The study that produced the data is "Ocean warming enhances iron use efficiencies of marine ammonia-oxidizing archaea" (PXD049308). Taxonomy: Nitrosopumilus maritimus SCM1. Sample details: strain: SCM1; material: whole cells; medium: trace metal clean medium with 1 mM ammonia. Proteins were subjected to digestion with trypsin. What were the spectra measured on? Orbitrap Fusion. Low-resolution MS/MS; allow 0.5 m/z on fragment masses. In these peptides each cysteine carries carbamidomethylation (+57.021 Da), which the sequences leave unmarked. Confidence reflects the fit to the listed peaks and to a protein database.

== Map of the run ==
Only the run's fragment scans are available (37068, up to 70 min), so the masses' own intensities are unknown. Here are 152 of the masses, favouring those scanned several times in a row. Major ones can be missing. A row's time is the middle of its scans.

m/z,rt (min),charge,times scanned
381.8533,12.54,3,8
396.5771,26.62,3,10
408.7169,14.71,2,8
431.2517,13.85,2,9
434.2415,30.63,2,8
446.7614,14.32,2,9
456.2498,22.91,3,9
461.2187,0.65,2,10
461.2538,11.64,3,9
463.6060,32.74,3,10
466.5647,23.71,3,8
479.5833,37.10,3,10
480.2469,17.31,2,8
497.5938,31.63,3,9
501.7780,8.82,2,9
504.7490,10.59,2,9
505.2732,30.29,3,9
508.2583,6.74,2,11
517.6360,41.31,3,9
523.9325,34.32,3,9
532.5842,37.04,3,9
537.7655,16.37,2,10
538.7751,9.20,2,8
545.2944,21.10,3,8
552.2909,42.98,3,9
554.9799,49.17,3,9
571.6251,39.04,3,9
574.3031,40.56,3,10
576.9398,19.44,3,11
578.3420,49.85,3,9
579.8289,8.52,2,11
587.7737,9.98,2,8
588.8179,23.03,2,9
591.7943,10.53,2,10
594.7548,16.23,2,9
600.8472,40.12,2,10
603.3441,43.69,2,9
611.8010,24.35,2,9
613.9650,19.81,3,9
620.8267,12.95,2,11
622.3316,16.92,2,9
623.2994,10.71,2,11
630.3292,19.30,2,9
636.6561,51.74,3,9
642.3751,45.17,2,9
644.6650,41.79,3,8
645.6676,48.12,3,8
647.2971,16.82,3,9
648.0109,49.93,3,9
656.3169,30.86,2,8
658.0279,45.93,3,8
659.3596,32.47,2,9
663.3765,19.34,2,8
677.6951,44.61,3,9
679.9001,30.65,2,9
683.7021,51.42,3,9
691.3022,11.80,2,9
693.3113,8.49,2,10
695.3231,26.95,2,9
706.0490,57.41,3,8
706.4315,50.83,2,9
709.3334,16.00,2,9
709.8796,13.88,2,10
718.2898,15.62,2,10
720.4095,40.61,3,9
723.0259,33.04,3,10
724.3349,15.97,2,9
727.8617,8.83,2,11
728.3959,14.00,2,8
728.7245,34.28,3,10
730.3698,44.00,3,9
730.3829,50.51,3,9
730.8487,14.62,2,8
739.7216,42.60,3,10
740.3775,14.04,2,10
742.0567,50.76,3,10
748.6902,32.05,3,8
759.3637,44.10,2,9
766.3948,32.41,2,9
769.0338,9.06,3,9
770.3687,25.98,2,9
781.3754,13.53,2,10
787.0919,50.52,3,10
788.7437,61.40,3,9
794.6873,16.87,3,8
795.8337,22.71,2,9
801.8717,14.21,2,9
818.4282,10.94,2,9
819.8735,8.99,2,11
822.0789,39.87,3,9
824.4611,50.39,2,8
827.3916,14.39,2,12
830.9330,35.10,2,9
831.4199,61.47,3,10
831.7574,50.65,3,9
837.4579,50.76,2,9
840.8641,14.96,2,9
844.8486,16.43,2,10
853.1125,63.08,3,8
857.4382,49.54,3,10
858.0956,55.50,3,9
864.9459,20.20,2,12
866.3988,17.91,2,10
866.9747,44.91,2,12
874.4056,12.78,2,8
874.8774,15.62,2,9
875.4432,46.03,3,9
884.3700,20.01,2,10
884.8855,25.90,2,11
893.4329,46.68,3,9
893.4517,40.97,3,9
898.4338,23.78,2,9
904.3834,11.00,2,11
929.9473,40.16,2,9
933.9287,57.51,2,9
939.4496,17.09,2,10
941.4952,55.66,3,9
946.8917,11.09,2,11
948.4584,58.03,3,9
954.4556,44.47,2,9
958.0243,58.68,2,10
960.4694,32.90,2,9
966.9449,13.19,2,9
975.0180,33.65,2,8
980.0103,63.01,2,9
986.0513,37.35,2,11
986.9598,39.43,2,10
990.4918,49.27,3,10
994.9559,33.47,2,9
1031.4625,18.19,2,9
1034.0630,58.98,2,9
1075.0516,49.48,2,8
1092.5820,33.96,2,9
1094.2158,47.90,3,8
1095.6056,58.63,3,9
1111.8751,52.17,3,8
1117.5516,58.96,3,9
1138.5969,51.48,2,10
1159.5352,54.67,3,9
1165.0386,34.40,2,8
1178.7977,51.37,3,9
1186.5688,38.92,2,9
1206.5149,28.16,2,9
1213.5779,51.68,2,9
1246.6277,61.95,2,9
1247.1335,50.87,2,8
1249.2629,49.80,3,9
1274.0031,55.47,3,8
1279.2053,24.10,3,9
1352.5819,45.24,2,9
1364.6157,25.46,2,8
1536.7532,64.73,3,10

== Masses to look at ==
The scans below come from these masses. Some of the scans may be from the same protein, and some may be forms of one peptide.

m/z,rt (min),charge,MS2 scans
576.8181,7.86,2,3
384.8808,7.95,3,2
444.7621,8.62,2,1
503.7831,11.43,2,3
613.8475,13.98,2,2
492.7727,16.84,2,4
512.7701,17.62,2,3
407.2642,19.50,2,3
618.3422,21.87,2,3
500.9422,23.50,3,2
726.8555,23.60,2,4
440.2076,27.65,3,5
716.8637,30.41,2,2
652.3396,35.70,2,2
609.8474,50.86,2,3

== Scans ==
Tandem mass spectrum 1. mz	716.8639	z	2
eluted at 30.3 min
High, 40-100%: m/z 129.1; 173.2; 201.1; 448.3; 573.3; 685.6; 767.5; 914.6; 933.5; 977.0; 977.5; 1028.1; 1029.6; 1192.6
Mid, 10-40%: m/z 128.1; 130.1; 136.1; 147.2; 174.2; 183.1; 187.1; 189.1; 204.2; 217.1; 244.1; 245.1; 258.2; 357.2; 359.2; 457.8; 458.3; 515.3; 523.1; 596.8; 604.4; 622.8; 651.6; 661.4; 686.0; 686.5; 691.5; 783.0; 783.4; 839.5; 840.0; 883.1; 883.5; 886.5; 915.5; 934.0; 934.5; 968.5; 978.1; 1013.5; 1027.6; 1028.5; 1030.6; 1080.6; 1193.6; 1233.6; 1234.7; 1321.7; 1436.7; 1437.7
Ions assigned: 147.2 [y1], 201.1 [b2], 258.2 [b3], 129.1 [y1-18], 217.1 [y2-17], 183.1 [b2-18], 839.5 [b8-17], 173.2 [a2]
Proposed sequence: SIGNELEIDIDSK [0.90]
From: DUF83 domain-containing protein (Nmar_1701, A9A2S0)

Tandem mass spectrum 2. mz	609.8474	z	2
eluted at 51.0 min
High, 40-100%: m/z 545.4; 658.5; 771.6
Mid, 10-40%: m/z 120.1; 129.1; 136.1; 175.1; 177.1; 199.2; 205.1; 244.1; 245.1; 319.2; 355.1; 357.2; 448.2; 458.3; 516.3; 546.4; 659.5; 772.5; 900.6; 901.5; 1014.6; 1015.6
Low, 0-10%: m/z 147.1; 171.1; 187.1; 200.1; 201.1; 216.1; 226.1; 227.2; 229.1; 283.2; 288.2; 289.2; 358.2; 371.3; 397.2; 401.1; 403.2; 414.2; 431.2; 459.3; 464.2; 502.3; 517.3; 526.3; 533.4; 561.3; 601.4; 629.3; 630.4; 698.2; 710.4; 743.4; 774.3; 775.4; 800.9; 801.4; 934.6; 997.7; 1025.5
Ions assigned: 175.1 [y1], 288.2 [y2], 458.3 [y4], 545.4 [y5], 658.5 [y6], 771.6 [y7], 900.6 [y8], 1014.6 [y9], 205.1 [b2], 319.2 [b3], 448.2 [b4], 561.3 [b5], 997.7 [y9-17], 187.1 [b2-18], 431.2 [b4-17], 743.4 [b7-18], 801.4 [b8-17], 177.1 [a2], 120.1 [imm(F)], 546.4 [y5 isotope], 659.5 [y6 isotope], 772.5 [y7 isotope], 901.5 [y8 isotope], 1015.6 [y9 isotope]
Proposed sequence: GFNELLSGLLR [0.99]
From: DUF83 domain-containing protein (Nmar_1701, A9A2S0)

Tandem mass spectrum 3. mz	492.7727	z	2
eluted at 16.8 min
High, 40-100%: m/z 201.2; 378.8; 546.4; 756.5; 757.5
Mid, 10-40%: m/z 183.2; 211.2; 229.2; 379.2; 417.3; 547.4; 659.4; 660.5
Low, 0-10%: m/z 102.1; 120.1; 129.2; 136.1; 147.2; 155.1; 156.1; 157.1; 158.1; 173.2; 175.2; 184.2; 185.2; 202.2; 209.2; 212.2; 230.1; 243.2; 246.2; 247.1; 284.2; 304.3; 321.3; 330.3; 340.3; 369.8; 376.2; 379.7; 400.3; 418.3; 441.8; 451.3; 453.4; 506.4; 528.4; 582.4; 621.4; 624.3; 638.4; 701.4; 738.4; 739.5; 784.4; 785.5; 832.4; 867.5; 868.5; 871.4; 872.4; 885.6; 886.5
Ions assigned: 175.2 [y1], 304.3 [y2], 417.3 [y3], 546.4 [y4], 659.4 [y5], 756.5 [y6], 378.8 [y6(2+)], 885.6 [y7], 229.2 [b2], 528.4 [y4-18], 739.5 [y6-17], 867.5 [y7-18], 211.2 [b2-18], 201.2 [a2], 418.3 [y3 isotope], 547.4 [y4 isotope], 660.5 [y5 isotope], 757.5 [y6 isotope], 886.5 [y7 isotope]
Proposed sequence: VEPLEIER [0.99]
From: DUF83 domain-containing protein (Nmar_1701, A9A2S0)

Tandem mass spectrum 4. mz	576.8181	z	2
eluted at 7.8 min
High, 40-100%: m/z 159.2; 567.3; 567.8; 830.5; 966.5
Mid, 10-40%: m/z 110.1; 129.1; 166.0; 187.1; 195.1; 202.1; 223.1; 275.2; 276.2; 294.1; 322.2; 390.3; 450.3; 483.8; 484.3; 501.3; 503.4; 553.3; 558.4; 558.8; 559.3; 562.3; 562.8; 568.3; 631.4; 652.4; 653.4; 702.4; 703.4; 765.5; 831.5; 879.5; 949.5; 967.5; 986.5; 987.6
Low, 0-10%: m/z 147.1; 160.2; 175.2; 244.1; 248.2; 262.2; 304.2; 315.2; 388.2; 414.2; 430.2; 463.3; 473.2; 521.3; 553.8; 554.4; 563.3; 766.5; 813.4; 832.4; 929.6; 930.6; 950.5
Ions assigned: 147.1 [y1], 275.2 [y2], 390.3 [y3], 553.3 [y4], 652.4 [y5], 765.5 [y6], 879.5 [y7], 966.5 [y8], 483.8 [y8(2+)], 187.1 [b2], 388.2 [b4], 501.3 [b5], 129.1 [y1-18], 949.5 [y8-17], 159.2 [a2], 473.2 [a5], 567.3 [precursor-18(2+)], 653.4 [y5 isotope], 766.5 [y6 isotope], 950.5 [y8-17 isotope], 967.5 [y8 isotope]
Proposed sequence: SVSNIVYDKK [0.99]
From: Type 2 DNA topoisomerase 6 subunit A (top6A, A9A3P1)

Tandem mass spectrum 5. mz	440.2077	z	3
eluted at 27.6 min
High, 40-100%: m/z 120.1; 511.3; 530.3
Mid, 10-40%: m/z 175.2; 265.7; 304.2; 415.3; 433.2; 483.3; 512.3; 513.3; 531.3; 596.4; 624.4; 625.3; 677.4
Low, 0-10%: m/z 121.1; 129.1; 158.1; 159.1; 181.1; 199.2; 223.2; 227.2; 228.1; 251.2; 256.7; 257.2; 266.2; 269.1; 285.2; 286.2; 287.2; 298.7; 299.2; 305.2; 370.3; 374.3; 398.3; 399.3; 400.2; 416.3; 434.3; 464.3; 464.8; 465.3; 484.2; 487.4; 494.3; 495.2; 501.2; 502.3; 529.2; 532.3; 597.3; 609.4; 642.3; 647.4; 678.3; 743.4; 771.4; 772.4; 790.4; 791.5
Ions assigned: 175.2 [y1], 304.2 [y2], 433.2 [y3], 530.3 [y4], 677.4 [y5], 790.4 [y6], 464.3 [y7(2+)], 529.2 [b4], 642.3 [b5], 158.1 [y1-17], 415.3 [y3-18], 511.3 [b4-18], 624.4 [b5-18], 771.4 [b6-18], 120.1 [imm(F)], 434.3 [y3 isotope], 531.3 [y4 isotope], 625.3 [b5-18 isotope], 678.3 [y5 isotope], 791.5 [y6 isotope]
Proposed sequence: EDFHIFPEER [0.99]
From: Type 2 DNA topoisomerase 6 subunit A (top6A, A9A3P1)

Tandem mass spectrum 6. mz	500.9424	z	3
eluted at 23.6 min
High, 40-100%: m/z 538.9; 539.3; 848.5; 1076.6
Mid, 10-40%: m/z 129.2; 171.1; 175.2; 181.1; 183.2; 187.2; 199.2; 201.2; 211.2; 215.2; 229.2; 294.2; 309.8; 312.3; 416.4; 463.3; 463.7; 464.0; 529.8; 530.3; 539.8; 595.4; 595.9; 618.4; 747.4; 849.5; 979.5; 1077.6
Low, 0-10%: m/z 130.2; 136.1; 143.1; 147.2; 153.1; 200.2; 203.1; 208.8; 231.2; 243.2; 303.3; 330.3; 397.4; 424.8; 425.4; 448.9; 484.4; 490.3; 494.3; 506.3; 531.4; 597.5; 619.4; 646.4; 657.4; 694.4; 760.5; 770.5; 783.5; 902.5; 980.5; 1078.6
Ions assigned: 175.2 [y1], 303.3 [y2], 416.4 [y3], 208.8 [y3(2+)], 531.4 [y4], 618.4 [y5], 309.8 [y5(2+)], 747.4 [y6], 848.5 [y7], 424.8 [y7(2+)], 979.5 [y8], 490.3 [y8(2+)], 1076.6 [y9], 538.9 [y9(2+)], 595.4 [y10(2+)], 694.4 [y12(2+)], 463.7 [y12(3+)], 211.2 [b2], 312.3 [b3], 425.4 [b4], 529.8 [y9-18(2+)], 294.2 [b3-18], 183.2 [a2], 619.4 [y5 isotope], 849.5 [y7 isotope], 980.5 [y8 isotope], 1077.6 [y9 isotope]
Proposed sequence: LPTIPMTESDIKR [0.99]
From: Type 2 DNA topoisomerase 6 subunit A (top6A, A9A3P1)

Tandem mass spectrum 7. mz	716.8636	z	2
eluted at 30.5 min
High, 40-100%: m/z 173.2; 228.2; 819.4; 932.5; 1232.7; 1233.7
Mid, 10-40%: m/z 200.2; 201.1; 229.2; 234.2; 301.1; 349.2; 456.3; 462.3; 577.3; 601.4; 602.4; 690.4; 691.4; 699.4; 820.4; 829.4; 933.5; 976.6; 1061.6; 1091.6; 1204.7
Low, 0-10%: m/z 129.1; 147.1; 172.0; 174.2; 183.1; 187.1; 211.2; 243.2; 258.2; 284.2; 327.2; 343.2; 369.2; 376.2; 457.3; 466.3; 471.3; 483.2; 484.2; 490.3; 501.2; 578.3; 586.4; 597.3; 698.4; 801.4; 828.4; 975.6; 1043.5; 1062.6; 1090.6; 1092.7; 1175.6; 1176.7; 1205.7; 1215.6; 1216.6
Same precursor as scan 1 and at about the same time. Recurring here: that scan's b2, b3 and y1.
Ions assigned: 147.1 [y1], 234.2 [y2], 349.2 [y3], 462.3 [y4], 577.3 [y5], 690.4 [y6], 819.4 [y7], 932.5 [y8], 1061.6 [y9], 1175.6 [y10], 1232.7 [y11], 201.1 [b2], 258.2 [b3], 501.2 [b5], 129.1 [y1-18], 801.4 [y7-18], 1043.5 [y9-18], 1215.6 [y11-17], 183.1 [b2-18], 483.2 [b5-18], 597.3 [b6-17], 173.2 [a2], 586.4 [a6], 828.4 [a8], 578.3 [y5 isotope], 691.4 [y6 isotope], 820.4 [y7 isotope], 933.5 [y8 isotope], 1062.6 [y9 isotope], 1176.7 [y10 isotope], 1216.6 [y11-17 isotope], 1233.7 [y11 isotope]
Proposed sequence: SIGNELEIDIDSK [0.99]
From: DUF83 domain-containing protein (Nmar_1701, A9A2S0)

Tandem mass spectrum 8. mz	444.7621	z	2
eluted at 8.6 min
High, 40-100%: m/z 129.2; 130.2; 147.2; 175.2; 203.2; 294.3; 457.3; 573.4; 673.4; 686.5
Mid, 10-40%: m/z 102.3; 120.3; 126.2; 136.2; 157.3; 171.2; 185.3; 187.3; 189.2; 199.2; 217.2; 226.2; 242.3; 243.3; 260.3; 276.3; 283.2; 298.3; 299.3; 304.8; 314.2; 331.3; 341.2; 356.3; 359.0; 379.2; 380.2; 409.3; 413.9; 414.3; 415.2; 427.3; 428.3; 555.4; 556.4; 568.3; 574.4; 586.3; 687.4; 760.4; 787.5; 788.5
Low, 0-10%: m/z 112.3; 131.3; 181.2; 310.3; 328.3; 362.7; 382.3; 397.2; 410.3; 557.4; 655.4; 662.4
Ions assigned: 147.2 [y1], 260.3 [y2], 331.3 [y3], 573.4 [y5], 686.5 [y6], 787.5 [y7], 203.2 [b2], 129.2 [y1-18], 314.2 [y3-17], 185.3 [b2-18], 298.3 [b3-18], 175.2 [a2], 574.4 [y5 isotope], 687.4 [y6 isotope], 788.5 [y7 isotope]
Proposed sequence: TTIQNAIK [0.99]
From: DUF83 domain-containing protein (Nmar_1701, A9A2S0)

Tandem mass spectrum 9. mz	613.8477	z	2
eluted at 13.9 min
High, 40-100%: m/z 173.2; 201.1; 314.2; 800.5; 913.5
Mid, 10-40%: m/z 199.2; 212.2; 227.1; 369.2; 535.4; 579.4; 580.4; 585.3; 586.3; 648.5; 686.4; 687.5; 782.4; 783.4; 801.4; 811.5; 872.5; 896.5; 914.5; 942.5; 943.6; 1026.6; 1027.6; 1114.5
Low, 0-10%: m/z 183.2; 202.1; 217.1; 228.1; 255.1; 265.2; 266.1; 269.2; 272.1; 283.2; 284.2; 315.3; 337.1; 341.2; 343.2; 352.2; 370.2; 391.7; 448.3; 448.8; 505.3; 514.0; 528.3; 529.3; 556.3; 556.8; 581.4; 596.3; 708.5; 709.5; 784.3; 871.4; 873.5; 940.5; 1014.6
Ions assigned: 272.1 [y2], 343.2 [y3], 528.3 [y5], 585.3 [y6], 686.4 [y7], 800.5 [y8], 913.5 [y9], 1026.6 [y10], 514.0 [y10(2+)], 201.1 [b2], 314.2 [b3], 255.1 [y2-17], 782.4 [y8-18], 783.4 [y8-17], 896.5 [y9-17], 183.2 [b2-18], 173.2 [a2], 586.3 [y6 isotope], 687.5 [y7 isotope], 784.3 [y8-17 isotope], 801.4 [y8 isotope], 914.5 [y9 isotope]
Proposed sequence: SIIINTGGQAPR [0.99]
From: Type 2 DNA topoisomerase 6 subunit A (top6A, A9A3P1)

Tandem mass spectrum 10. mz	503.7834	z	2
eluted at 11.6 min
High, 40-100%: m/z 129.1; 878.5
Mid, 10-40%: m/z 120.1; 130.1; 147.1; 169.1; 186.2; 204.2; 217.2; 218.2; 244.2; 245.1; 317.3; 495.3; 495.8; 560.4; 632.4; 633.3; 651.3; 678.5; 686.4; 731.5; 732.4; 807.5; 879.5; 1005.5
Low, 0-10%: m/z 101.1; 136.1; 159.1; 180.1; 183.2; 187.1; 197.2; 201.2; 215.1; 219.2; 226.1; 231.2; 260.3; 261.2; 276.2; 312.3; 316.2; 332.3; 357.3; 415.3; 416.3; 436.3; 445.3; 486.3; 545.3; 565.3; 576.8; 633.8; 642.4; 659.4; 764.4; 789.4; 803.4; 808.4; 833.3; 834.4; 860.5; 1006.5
Ions assigned: 147.1 [y1], 218.2 [y2], 436.3 [y4], 565.3 [y5], 678.5 [y6], 807.5 [y7], 878.5 [y8], 642.4 [b6], 789.4 [b7], 129.1 [y1-18], 201.2 [y2-17], 183.2 [b2-17], 312.3 [b3-17], 101.1 [a1], 120.1 [imm(F)], 808.4 [y7 isotope], 879.5 [y8 isotope]
Proposed sequence: KAELEAFAK [0.99]
From: Type 2 DNA topoisomerase 6 subunit A (top6A, A9A3P1)

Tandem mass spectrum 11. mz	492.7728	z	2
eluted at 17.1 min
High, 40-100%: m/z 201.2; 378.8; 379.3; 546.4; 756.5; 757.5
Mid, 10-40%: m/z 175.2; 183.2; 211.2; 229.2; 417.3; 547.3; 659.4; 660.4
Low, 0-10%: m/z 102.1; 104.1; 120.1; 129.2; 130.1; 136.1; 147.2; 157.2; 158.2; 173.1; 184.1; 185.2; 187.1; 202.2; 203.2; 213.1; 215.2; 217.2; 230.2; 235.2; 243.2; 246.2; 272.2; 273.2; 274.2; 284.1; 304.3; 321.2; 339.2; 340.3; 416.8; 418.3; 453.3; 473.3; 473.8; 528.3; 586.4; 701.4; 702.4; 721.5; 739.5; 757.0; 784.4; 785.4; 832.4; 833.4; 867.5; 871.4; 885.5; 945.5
The same precursor as scan 3 and at about the same time. Recurring here: scan 3's y1, y2, y3, y4, y5, y6, y6(2+) and y7.
Ions assigned: 175.2 [y1], 304.3 [y2], 417.3 [y3], 546.4 [y4], 659.4 [y5], 756.5 [y6], 378.8 [y6(2+)], 885.5 [y7], 229.2 [b2], 157.2 [y1-18], 528.3 [y4-18], 739.5 [y6-17], 867.5 [y7-18], 211.2 [b2-18], 201.2 [a2], 418.3 [y3 isotope], 547.3 [y4 isotope], 660.4 [y5 isotope]
Proposed sequence: VEPLEIER [0.99]
From: DUF83 domain-containing protein (Nmar_1701, A9A2S0)

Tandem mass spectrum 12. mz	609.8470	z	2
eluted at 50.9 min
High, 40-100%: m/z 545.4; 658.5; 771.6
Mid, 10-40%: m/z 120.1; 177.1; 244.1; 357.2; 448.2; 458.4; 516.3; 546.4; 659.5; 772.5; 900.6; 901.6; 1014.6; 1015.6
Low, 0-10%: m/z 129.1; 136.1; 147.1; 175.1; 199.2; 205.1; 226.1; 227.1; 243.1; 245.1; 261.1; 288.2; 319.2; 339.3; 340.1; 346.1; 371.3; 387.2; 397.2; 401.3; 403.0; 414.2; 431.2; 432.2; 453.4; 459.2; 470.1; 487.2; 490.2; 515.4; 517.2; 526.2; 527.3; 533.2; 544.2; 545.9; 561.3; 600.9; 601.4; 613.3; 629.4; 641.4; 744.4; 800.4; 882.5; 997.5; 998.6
Same precursor as scan 2 and at about the same time. Shared peaks include that scan's y1, y2, y4, y5, y6, y7, y8 and y9.
Ions assigned: 175.1 [y1], 288.2 [y2], 401.3 [y3], 458.4 [y4], 545.4 [y5], 658.5 [y6], 771.6 [y7], 900.6 [y8], 1014.6 [y9], 205.1 [b2], 319.2 [b3], 448.2 [b4], 561.3 [b5], 641.4 [y6-17], 997.5 [y9-17], 431.2 [b4-17], 544.2 [b5-17], 744.4 [b7-17], 800.4 [b8-18], 177.1 [a2], 600.9 [precursor-18(2+)], 120.1 [imm(F)], 459.2 [y4 isotope], 659.5 [y6 isotope], 772.5 [y7 isotope], 901.6 [y8 isotope], 998.6 [y9-17 isotope], 1015.6 [y9 isotope]
Proposed sequence: GFNELLSGLLR [0.99]
From: DUF83 domain-containing protein (Nmar_1701, A9A2S0)

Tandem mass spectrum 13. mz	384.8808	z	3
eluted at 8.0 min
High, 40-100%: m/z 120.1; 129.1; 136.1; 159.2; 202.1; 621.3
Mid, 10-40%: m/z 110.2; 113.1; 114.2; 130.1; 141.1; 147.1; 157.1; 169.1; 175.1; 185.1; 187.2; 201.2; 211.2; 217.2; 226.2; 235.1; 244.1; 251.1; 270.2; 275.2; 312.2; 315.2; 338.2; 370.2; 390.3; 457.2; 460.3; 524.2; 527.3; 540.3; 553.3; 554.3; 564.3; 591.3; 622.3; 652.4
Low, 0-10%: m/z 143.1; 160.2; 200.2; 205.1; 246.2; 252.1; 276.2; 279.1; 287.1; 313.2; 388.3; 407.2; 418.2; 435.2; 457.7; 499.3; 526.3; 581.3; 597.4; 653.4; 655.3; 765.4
The same neutral mass as scan 4, at another charge and at about the same time. Recurring here: scan 4's b2, b4, y1, y2, y3, y4, y5 and y6.
Ions assigned: 147.1 [y1], 275.2 [y2], 390.3 [y3], 553.3 [y4], 652.4 [y5], 765.4 [y6], 187.2 [b2], 388.3 [b4], 251.1 [b5(2+)], 129.1 [y1-18], 169.1 [b2-18], 370.2 [b4-18], 159.2 [a2], 136.1 [imm(Y)], 554.3 [y4 isotope], 653.4 [y5 isotope]
Proposed sequence: SVSNIVYDKK [0.99]
From: Type 2 DNA topoisomerase 6 subunit A (top6A, A9A3P1)

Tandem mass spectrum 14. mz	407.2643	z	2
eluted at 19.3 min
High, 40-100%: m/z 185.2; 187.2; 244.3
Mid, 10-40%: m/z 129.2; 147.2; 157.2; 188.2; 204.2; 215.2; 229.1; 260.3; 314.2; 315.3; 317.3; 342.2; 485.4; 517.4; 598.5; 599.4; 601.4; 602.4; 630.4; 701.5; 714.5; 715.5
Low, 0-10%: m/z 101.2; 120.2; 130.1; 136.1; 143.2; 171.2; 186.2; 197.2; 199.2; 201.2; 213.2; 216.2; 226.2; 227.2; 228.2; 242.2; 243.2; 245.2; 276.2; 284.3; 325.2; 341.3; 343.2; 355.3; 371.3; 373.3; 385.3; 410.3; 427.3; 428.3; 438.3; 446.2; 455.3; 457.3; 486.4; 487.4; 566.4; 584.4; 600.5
Ions assigned: 147.2 [y1], 260.3 [y2], 373.3 [y3], 244.3 [y4(2+)], 601.4 [y5], 714.5 [y6], 213.2 [b2], 129.2 [y1-18], 242.2 [y2-18], 355.3 [y3-18], 584.4 [y5-17], 185.2 [a2], 602.4 [y5 isotope], 715.5 [y6 isotope]
Proposed sequence: VLNNLLK [0.99]
From: DUF83 domain-containing protein (Nmar_1701, A9A2S0)

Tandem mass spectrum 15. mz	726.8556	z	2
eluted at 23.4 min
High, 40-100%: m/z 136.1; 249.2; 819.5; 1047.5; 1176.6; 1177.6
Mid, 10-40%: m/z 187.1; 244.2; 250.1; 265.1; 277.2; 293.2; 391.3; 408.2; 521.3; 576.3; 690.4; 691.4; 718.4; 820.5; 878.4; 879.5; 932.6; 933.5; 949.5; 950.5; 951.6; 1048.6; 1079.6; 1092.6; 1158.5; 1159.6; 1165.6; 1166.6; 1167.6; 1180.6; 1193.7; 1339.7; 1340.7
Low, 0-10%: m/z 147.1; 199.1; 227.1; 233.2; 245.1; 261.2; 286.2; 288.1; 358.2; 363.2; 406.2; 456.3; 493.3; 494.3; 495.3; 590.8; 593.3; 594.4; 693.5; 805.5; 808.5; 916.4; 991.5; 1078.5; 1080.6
Ions assigned: 147.1 [y1], 244.2 [y2], 391.3 [y3], 576.3 [y5], 690.4 [y6], 819.5 [y7], 932.6 [y8], 1047.5 [y9], 1176.6 [y10], 1339.7 [y11], 277.2 [b2], 406.2 [b3], 521.3 [b4], 227.1 [y2-17], 1158.5 [y10-18], 916.4 [b8-18], 249.2 [a2], 493.3 [a4], 136.1 [imm(Y)], 691.4 [y6 isotope], 820.5 [y7 isotope], 933.5 [y8 isotope], 1048.6 [y9 isotope], 1177.6 [y10 isotope], 1340.7 [y11 isotope]
Proposed sequence: IYEDLENGQFPK [0.99]
From: Type 2 DNA topoisomerase 6 subunit A (top6A, A9A3P1)

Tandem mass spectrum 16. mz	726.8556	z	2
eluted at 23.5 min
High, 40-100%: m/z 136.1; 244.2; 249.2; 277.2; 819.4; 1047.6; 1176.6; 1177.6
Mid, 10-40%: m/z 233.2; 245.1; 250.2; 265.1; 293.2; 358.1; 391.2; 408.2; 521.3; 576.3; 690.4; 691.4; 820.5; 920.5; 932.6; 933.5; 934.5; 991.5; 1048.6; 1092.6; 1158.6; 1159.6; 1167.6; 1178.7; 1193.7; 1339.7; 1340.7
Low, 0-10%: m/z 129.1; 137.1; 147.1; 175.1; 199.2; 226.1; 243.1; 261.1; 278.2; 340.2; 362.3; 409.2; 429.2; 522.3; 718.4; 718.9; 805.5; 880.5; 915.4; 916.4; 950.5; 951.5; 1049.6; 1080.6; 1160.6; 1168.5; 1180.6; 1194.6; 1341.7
The same precursor as scan 15 and at about the same time. Shared peaks include that scan's y3, y5, y6, y7, y8, y9, y10 and y11.
Ions assigned: 147.1 [y1], 244.2 [y2], 391.2 [y3], 576.3 [y5], 690.4 [y6], 819.4 [y7], 932.6 [y8], 1047.6 [y9], 1176.6 [y10], 1339.7 [y11], 277.2 [b2], 521.3 [b4], 934.5 [b8], 129.1 [y1-18], 226.1 [y2-18], 915.4 [y8-17], 1158.6 [y10-18], 1159.6 [y10-17], 249.2 [a2], 136.1 [imm(Y)], 820.5 [y7 isotope], 1048.6 [y9 isotope], 1160.6 [y10-17 isotope], 1177.6 [y10 isotope], 1340.7 [y11 isotope]
Proposed sequence: IYEDLENGQFPK [0.99]
From: Type 2 DNA topoisomerase 6 subunit A (top6A, A9A3P1)

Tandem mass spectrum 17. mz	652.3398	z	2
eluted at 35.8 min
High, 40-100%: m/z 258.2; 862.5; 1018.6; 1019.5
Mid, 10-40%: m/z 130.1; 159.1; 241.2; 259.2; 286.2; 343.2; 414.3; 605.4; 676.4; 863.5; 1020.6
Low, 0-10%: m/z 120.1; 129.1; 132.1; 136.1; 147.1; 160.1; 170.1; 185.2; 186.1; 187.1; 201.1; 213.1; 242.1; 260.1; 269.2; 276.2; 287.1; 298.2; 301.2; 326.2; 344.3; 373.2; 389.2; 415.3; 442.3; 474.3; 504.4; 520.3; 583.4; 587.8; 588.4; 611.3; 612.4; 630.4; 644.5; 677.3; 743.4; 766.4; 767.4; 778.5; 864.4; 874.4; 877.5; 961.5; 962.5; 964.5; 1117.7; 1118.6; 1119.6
Ions assigned: 147.1 [y1], 276.2 [y2], 389.2 [y3], 504.4 [y4], 605.4 [y5], 676.4 [y6], 862.5 [y7], 961.5 [y8], 1018.6 [y9], 1117.7 [y10], 286.2 [b2], 343.2 [b3], 442.3 [b4], 129.1 [y1-18], 130.1 [y1-17], 588.4 [y5-17], 258.2 [a2], 414.3 [a4], 677.3 [y6 isotope], 863.5 [y7 isotope], 962.5 [y8 isotope], 1019.5 [y9 isotope], 1118.6 [y10 isotope]
Proposed sequence: WVGVWATDIEK [0.99]
From: Type 2 DNA topoisomerase 6 subunit A (top6A, A9A3P1)

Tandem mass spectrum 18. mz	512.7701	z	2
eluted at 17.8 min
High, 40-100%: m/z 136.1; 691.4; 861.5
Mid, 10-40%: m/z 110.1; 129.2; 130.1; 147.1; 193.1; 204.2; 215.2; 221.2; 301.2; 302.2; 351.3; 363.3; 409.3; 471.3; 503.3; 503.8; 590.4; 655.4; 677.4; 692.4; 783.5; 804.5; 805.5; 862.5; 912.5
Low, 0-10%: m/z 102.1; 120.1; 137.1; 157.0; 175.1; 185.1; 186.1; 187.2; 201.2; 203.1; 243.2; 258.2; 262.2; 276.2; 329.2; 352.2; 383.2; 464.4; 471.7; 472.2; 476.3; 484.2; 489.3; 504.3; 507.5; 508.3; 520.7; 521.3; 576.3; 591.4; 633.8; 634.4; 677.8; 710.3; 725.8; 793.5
Ions assigned: 147.1 [y1], 262.2 [y2], 363.3 [y3], 476.3 [y4], 590.4 [y5], 691.4 [y6], 804.5 [y7], 861.5 [y8], 221.2 [b2], 129.2 [y1-18], 203.1 [b2-18], 193.1 [a2], 521.3 [a5], 634.4 [a6], 503.8 [precursor-18(2+)], 591.4 [y5 isotope], 692.4 [y6 isotope], 862.5 [y8 isotope]
Proposed sequence: YGLTNITDK [0.99]
From: Type 2 DNA topoisomerase 6 subunit A (top6A, A9A3P1)

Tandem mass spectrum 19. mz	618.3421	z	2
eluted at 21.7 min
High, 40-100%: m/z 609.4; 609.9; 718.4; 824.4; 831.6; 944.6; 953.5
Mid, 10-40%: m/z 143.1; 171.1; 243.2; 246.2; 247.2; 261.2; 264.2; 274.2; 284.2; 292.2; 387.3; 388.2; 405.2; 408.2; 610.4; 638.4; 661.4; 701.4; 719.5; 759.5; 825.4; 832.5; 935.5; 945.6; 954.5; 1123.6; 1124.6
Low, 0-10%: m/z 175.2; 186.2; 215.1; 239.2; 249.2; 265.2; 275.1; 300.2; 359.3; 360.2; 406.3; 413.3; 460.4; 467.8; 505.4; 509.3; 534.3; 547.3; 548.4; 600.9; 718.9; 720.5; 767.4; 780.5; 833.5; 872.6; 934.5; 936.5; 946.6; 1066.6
Ions assigned: 175.2 [y1], 359.3 [y3], 460.4 [y4], 661.4 [y6], 718.4 [y7], 360.2 [y7(2+)], 831.6 [y8], 944.6 [y9], 292.2 [b2], 405.2 [b3], 701.4 [y7-17], 387.3 [b3-18], 388.2 [b3-17], 759.5 [b7-17], 264.2 [a2], 274.2 [b2-18 or y5(2+)], 609.4 [precursor-18(2+)], 406.3 [b3 isotope], 832.5 [y8 isotope], 945.6 [y9 isotope]
Proposed sequence: QYILGNSTALR [0.99]
From: Type 2 DNA topoisomerase 6 subunit A (top6A, A9A3P1)

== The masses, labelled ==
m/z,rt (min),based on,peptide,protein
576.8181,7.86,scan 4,SVSNIVYDKK,top6A
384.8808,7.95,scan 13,SVSNIVYDKK,top6A
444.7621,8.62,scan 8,TTIQNAIK,DUF83 domain-containing protein (A9A2S0)
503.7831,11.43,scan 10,KAELEAFAK,top6A
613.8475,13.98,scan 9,SIIINTGGQAPR,top6A
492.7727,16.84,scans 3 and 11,VEPLEIER,DUF83 domain-containing protein (A9A2S0)
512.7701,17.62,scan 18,YGLTNITDK,top6A
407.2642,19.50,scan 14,VLNNLLK,DUF83 domain-containing protein (A9A2S0)
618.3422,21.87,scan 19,QYILGNSTALR,top6A
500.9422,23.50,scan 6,LPTIPMTESDIKR,top6A
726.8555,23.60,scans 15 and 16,IYEDLENGQFPK,top6A
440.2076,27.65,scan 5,EDFHIFPEER,top6A
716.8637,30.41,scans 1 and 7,SIGNELEIDIDSK,DUF83 domain-containing protein (A9A2S0)
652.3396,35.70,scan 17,WVGVWATDIEK,top6A
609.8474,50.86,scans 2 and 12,GFNELLSGLLR,DUF83 domain-containing protein (A9A2S0)

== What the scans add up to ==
- Scans 1, 2, 3, 7, 8, 11, 12 and 14: 5 peptides of DUF83 domain-containing protein (Nmar_1701, A9A2S0). These scans cover residues 9-29, 51-58, 60-70 and 165-171 of its 215 residues.
- Scans 4, 5, 6, 9, 10, 13, 15, 16, 17, 18 and 19: 9 peptides of Type 2 DNA topoisomerase 6 subunit A (top6A, A9A3P1). These scans cover residues 33-44, 51-60, 63-73, 142-151, 223-234, 288-298, 301-313 and 341-358 of its 370 residues.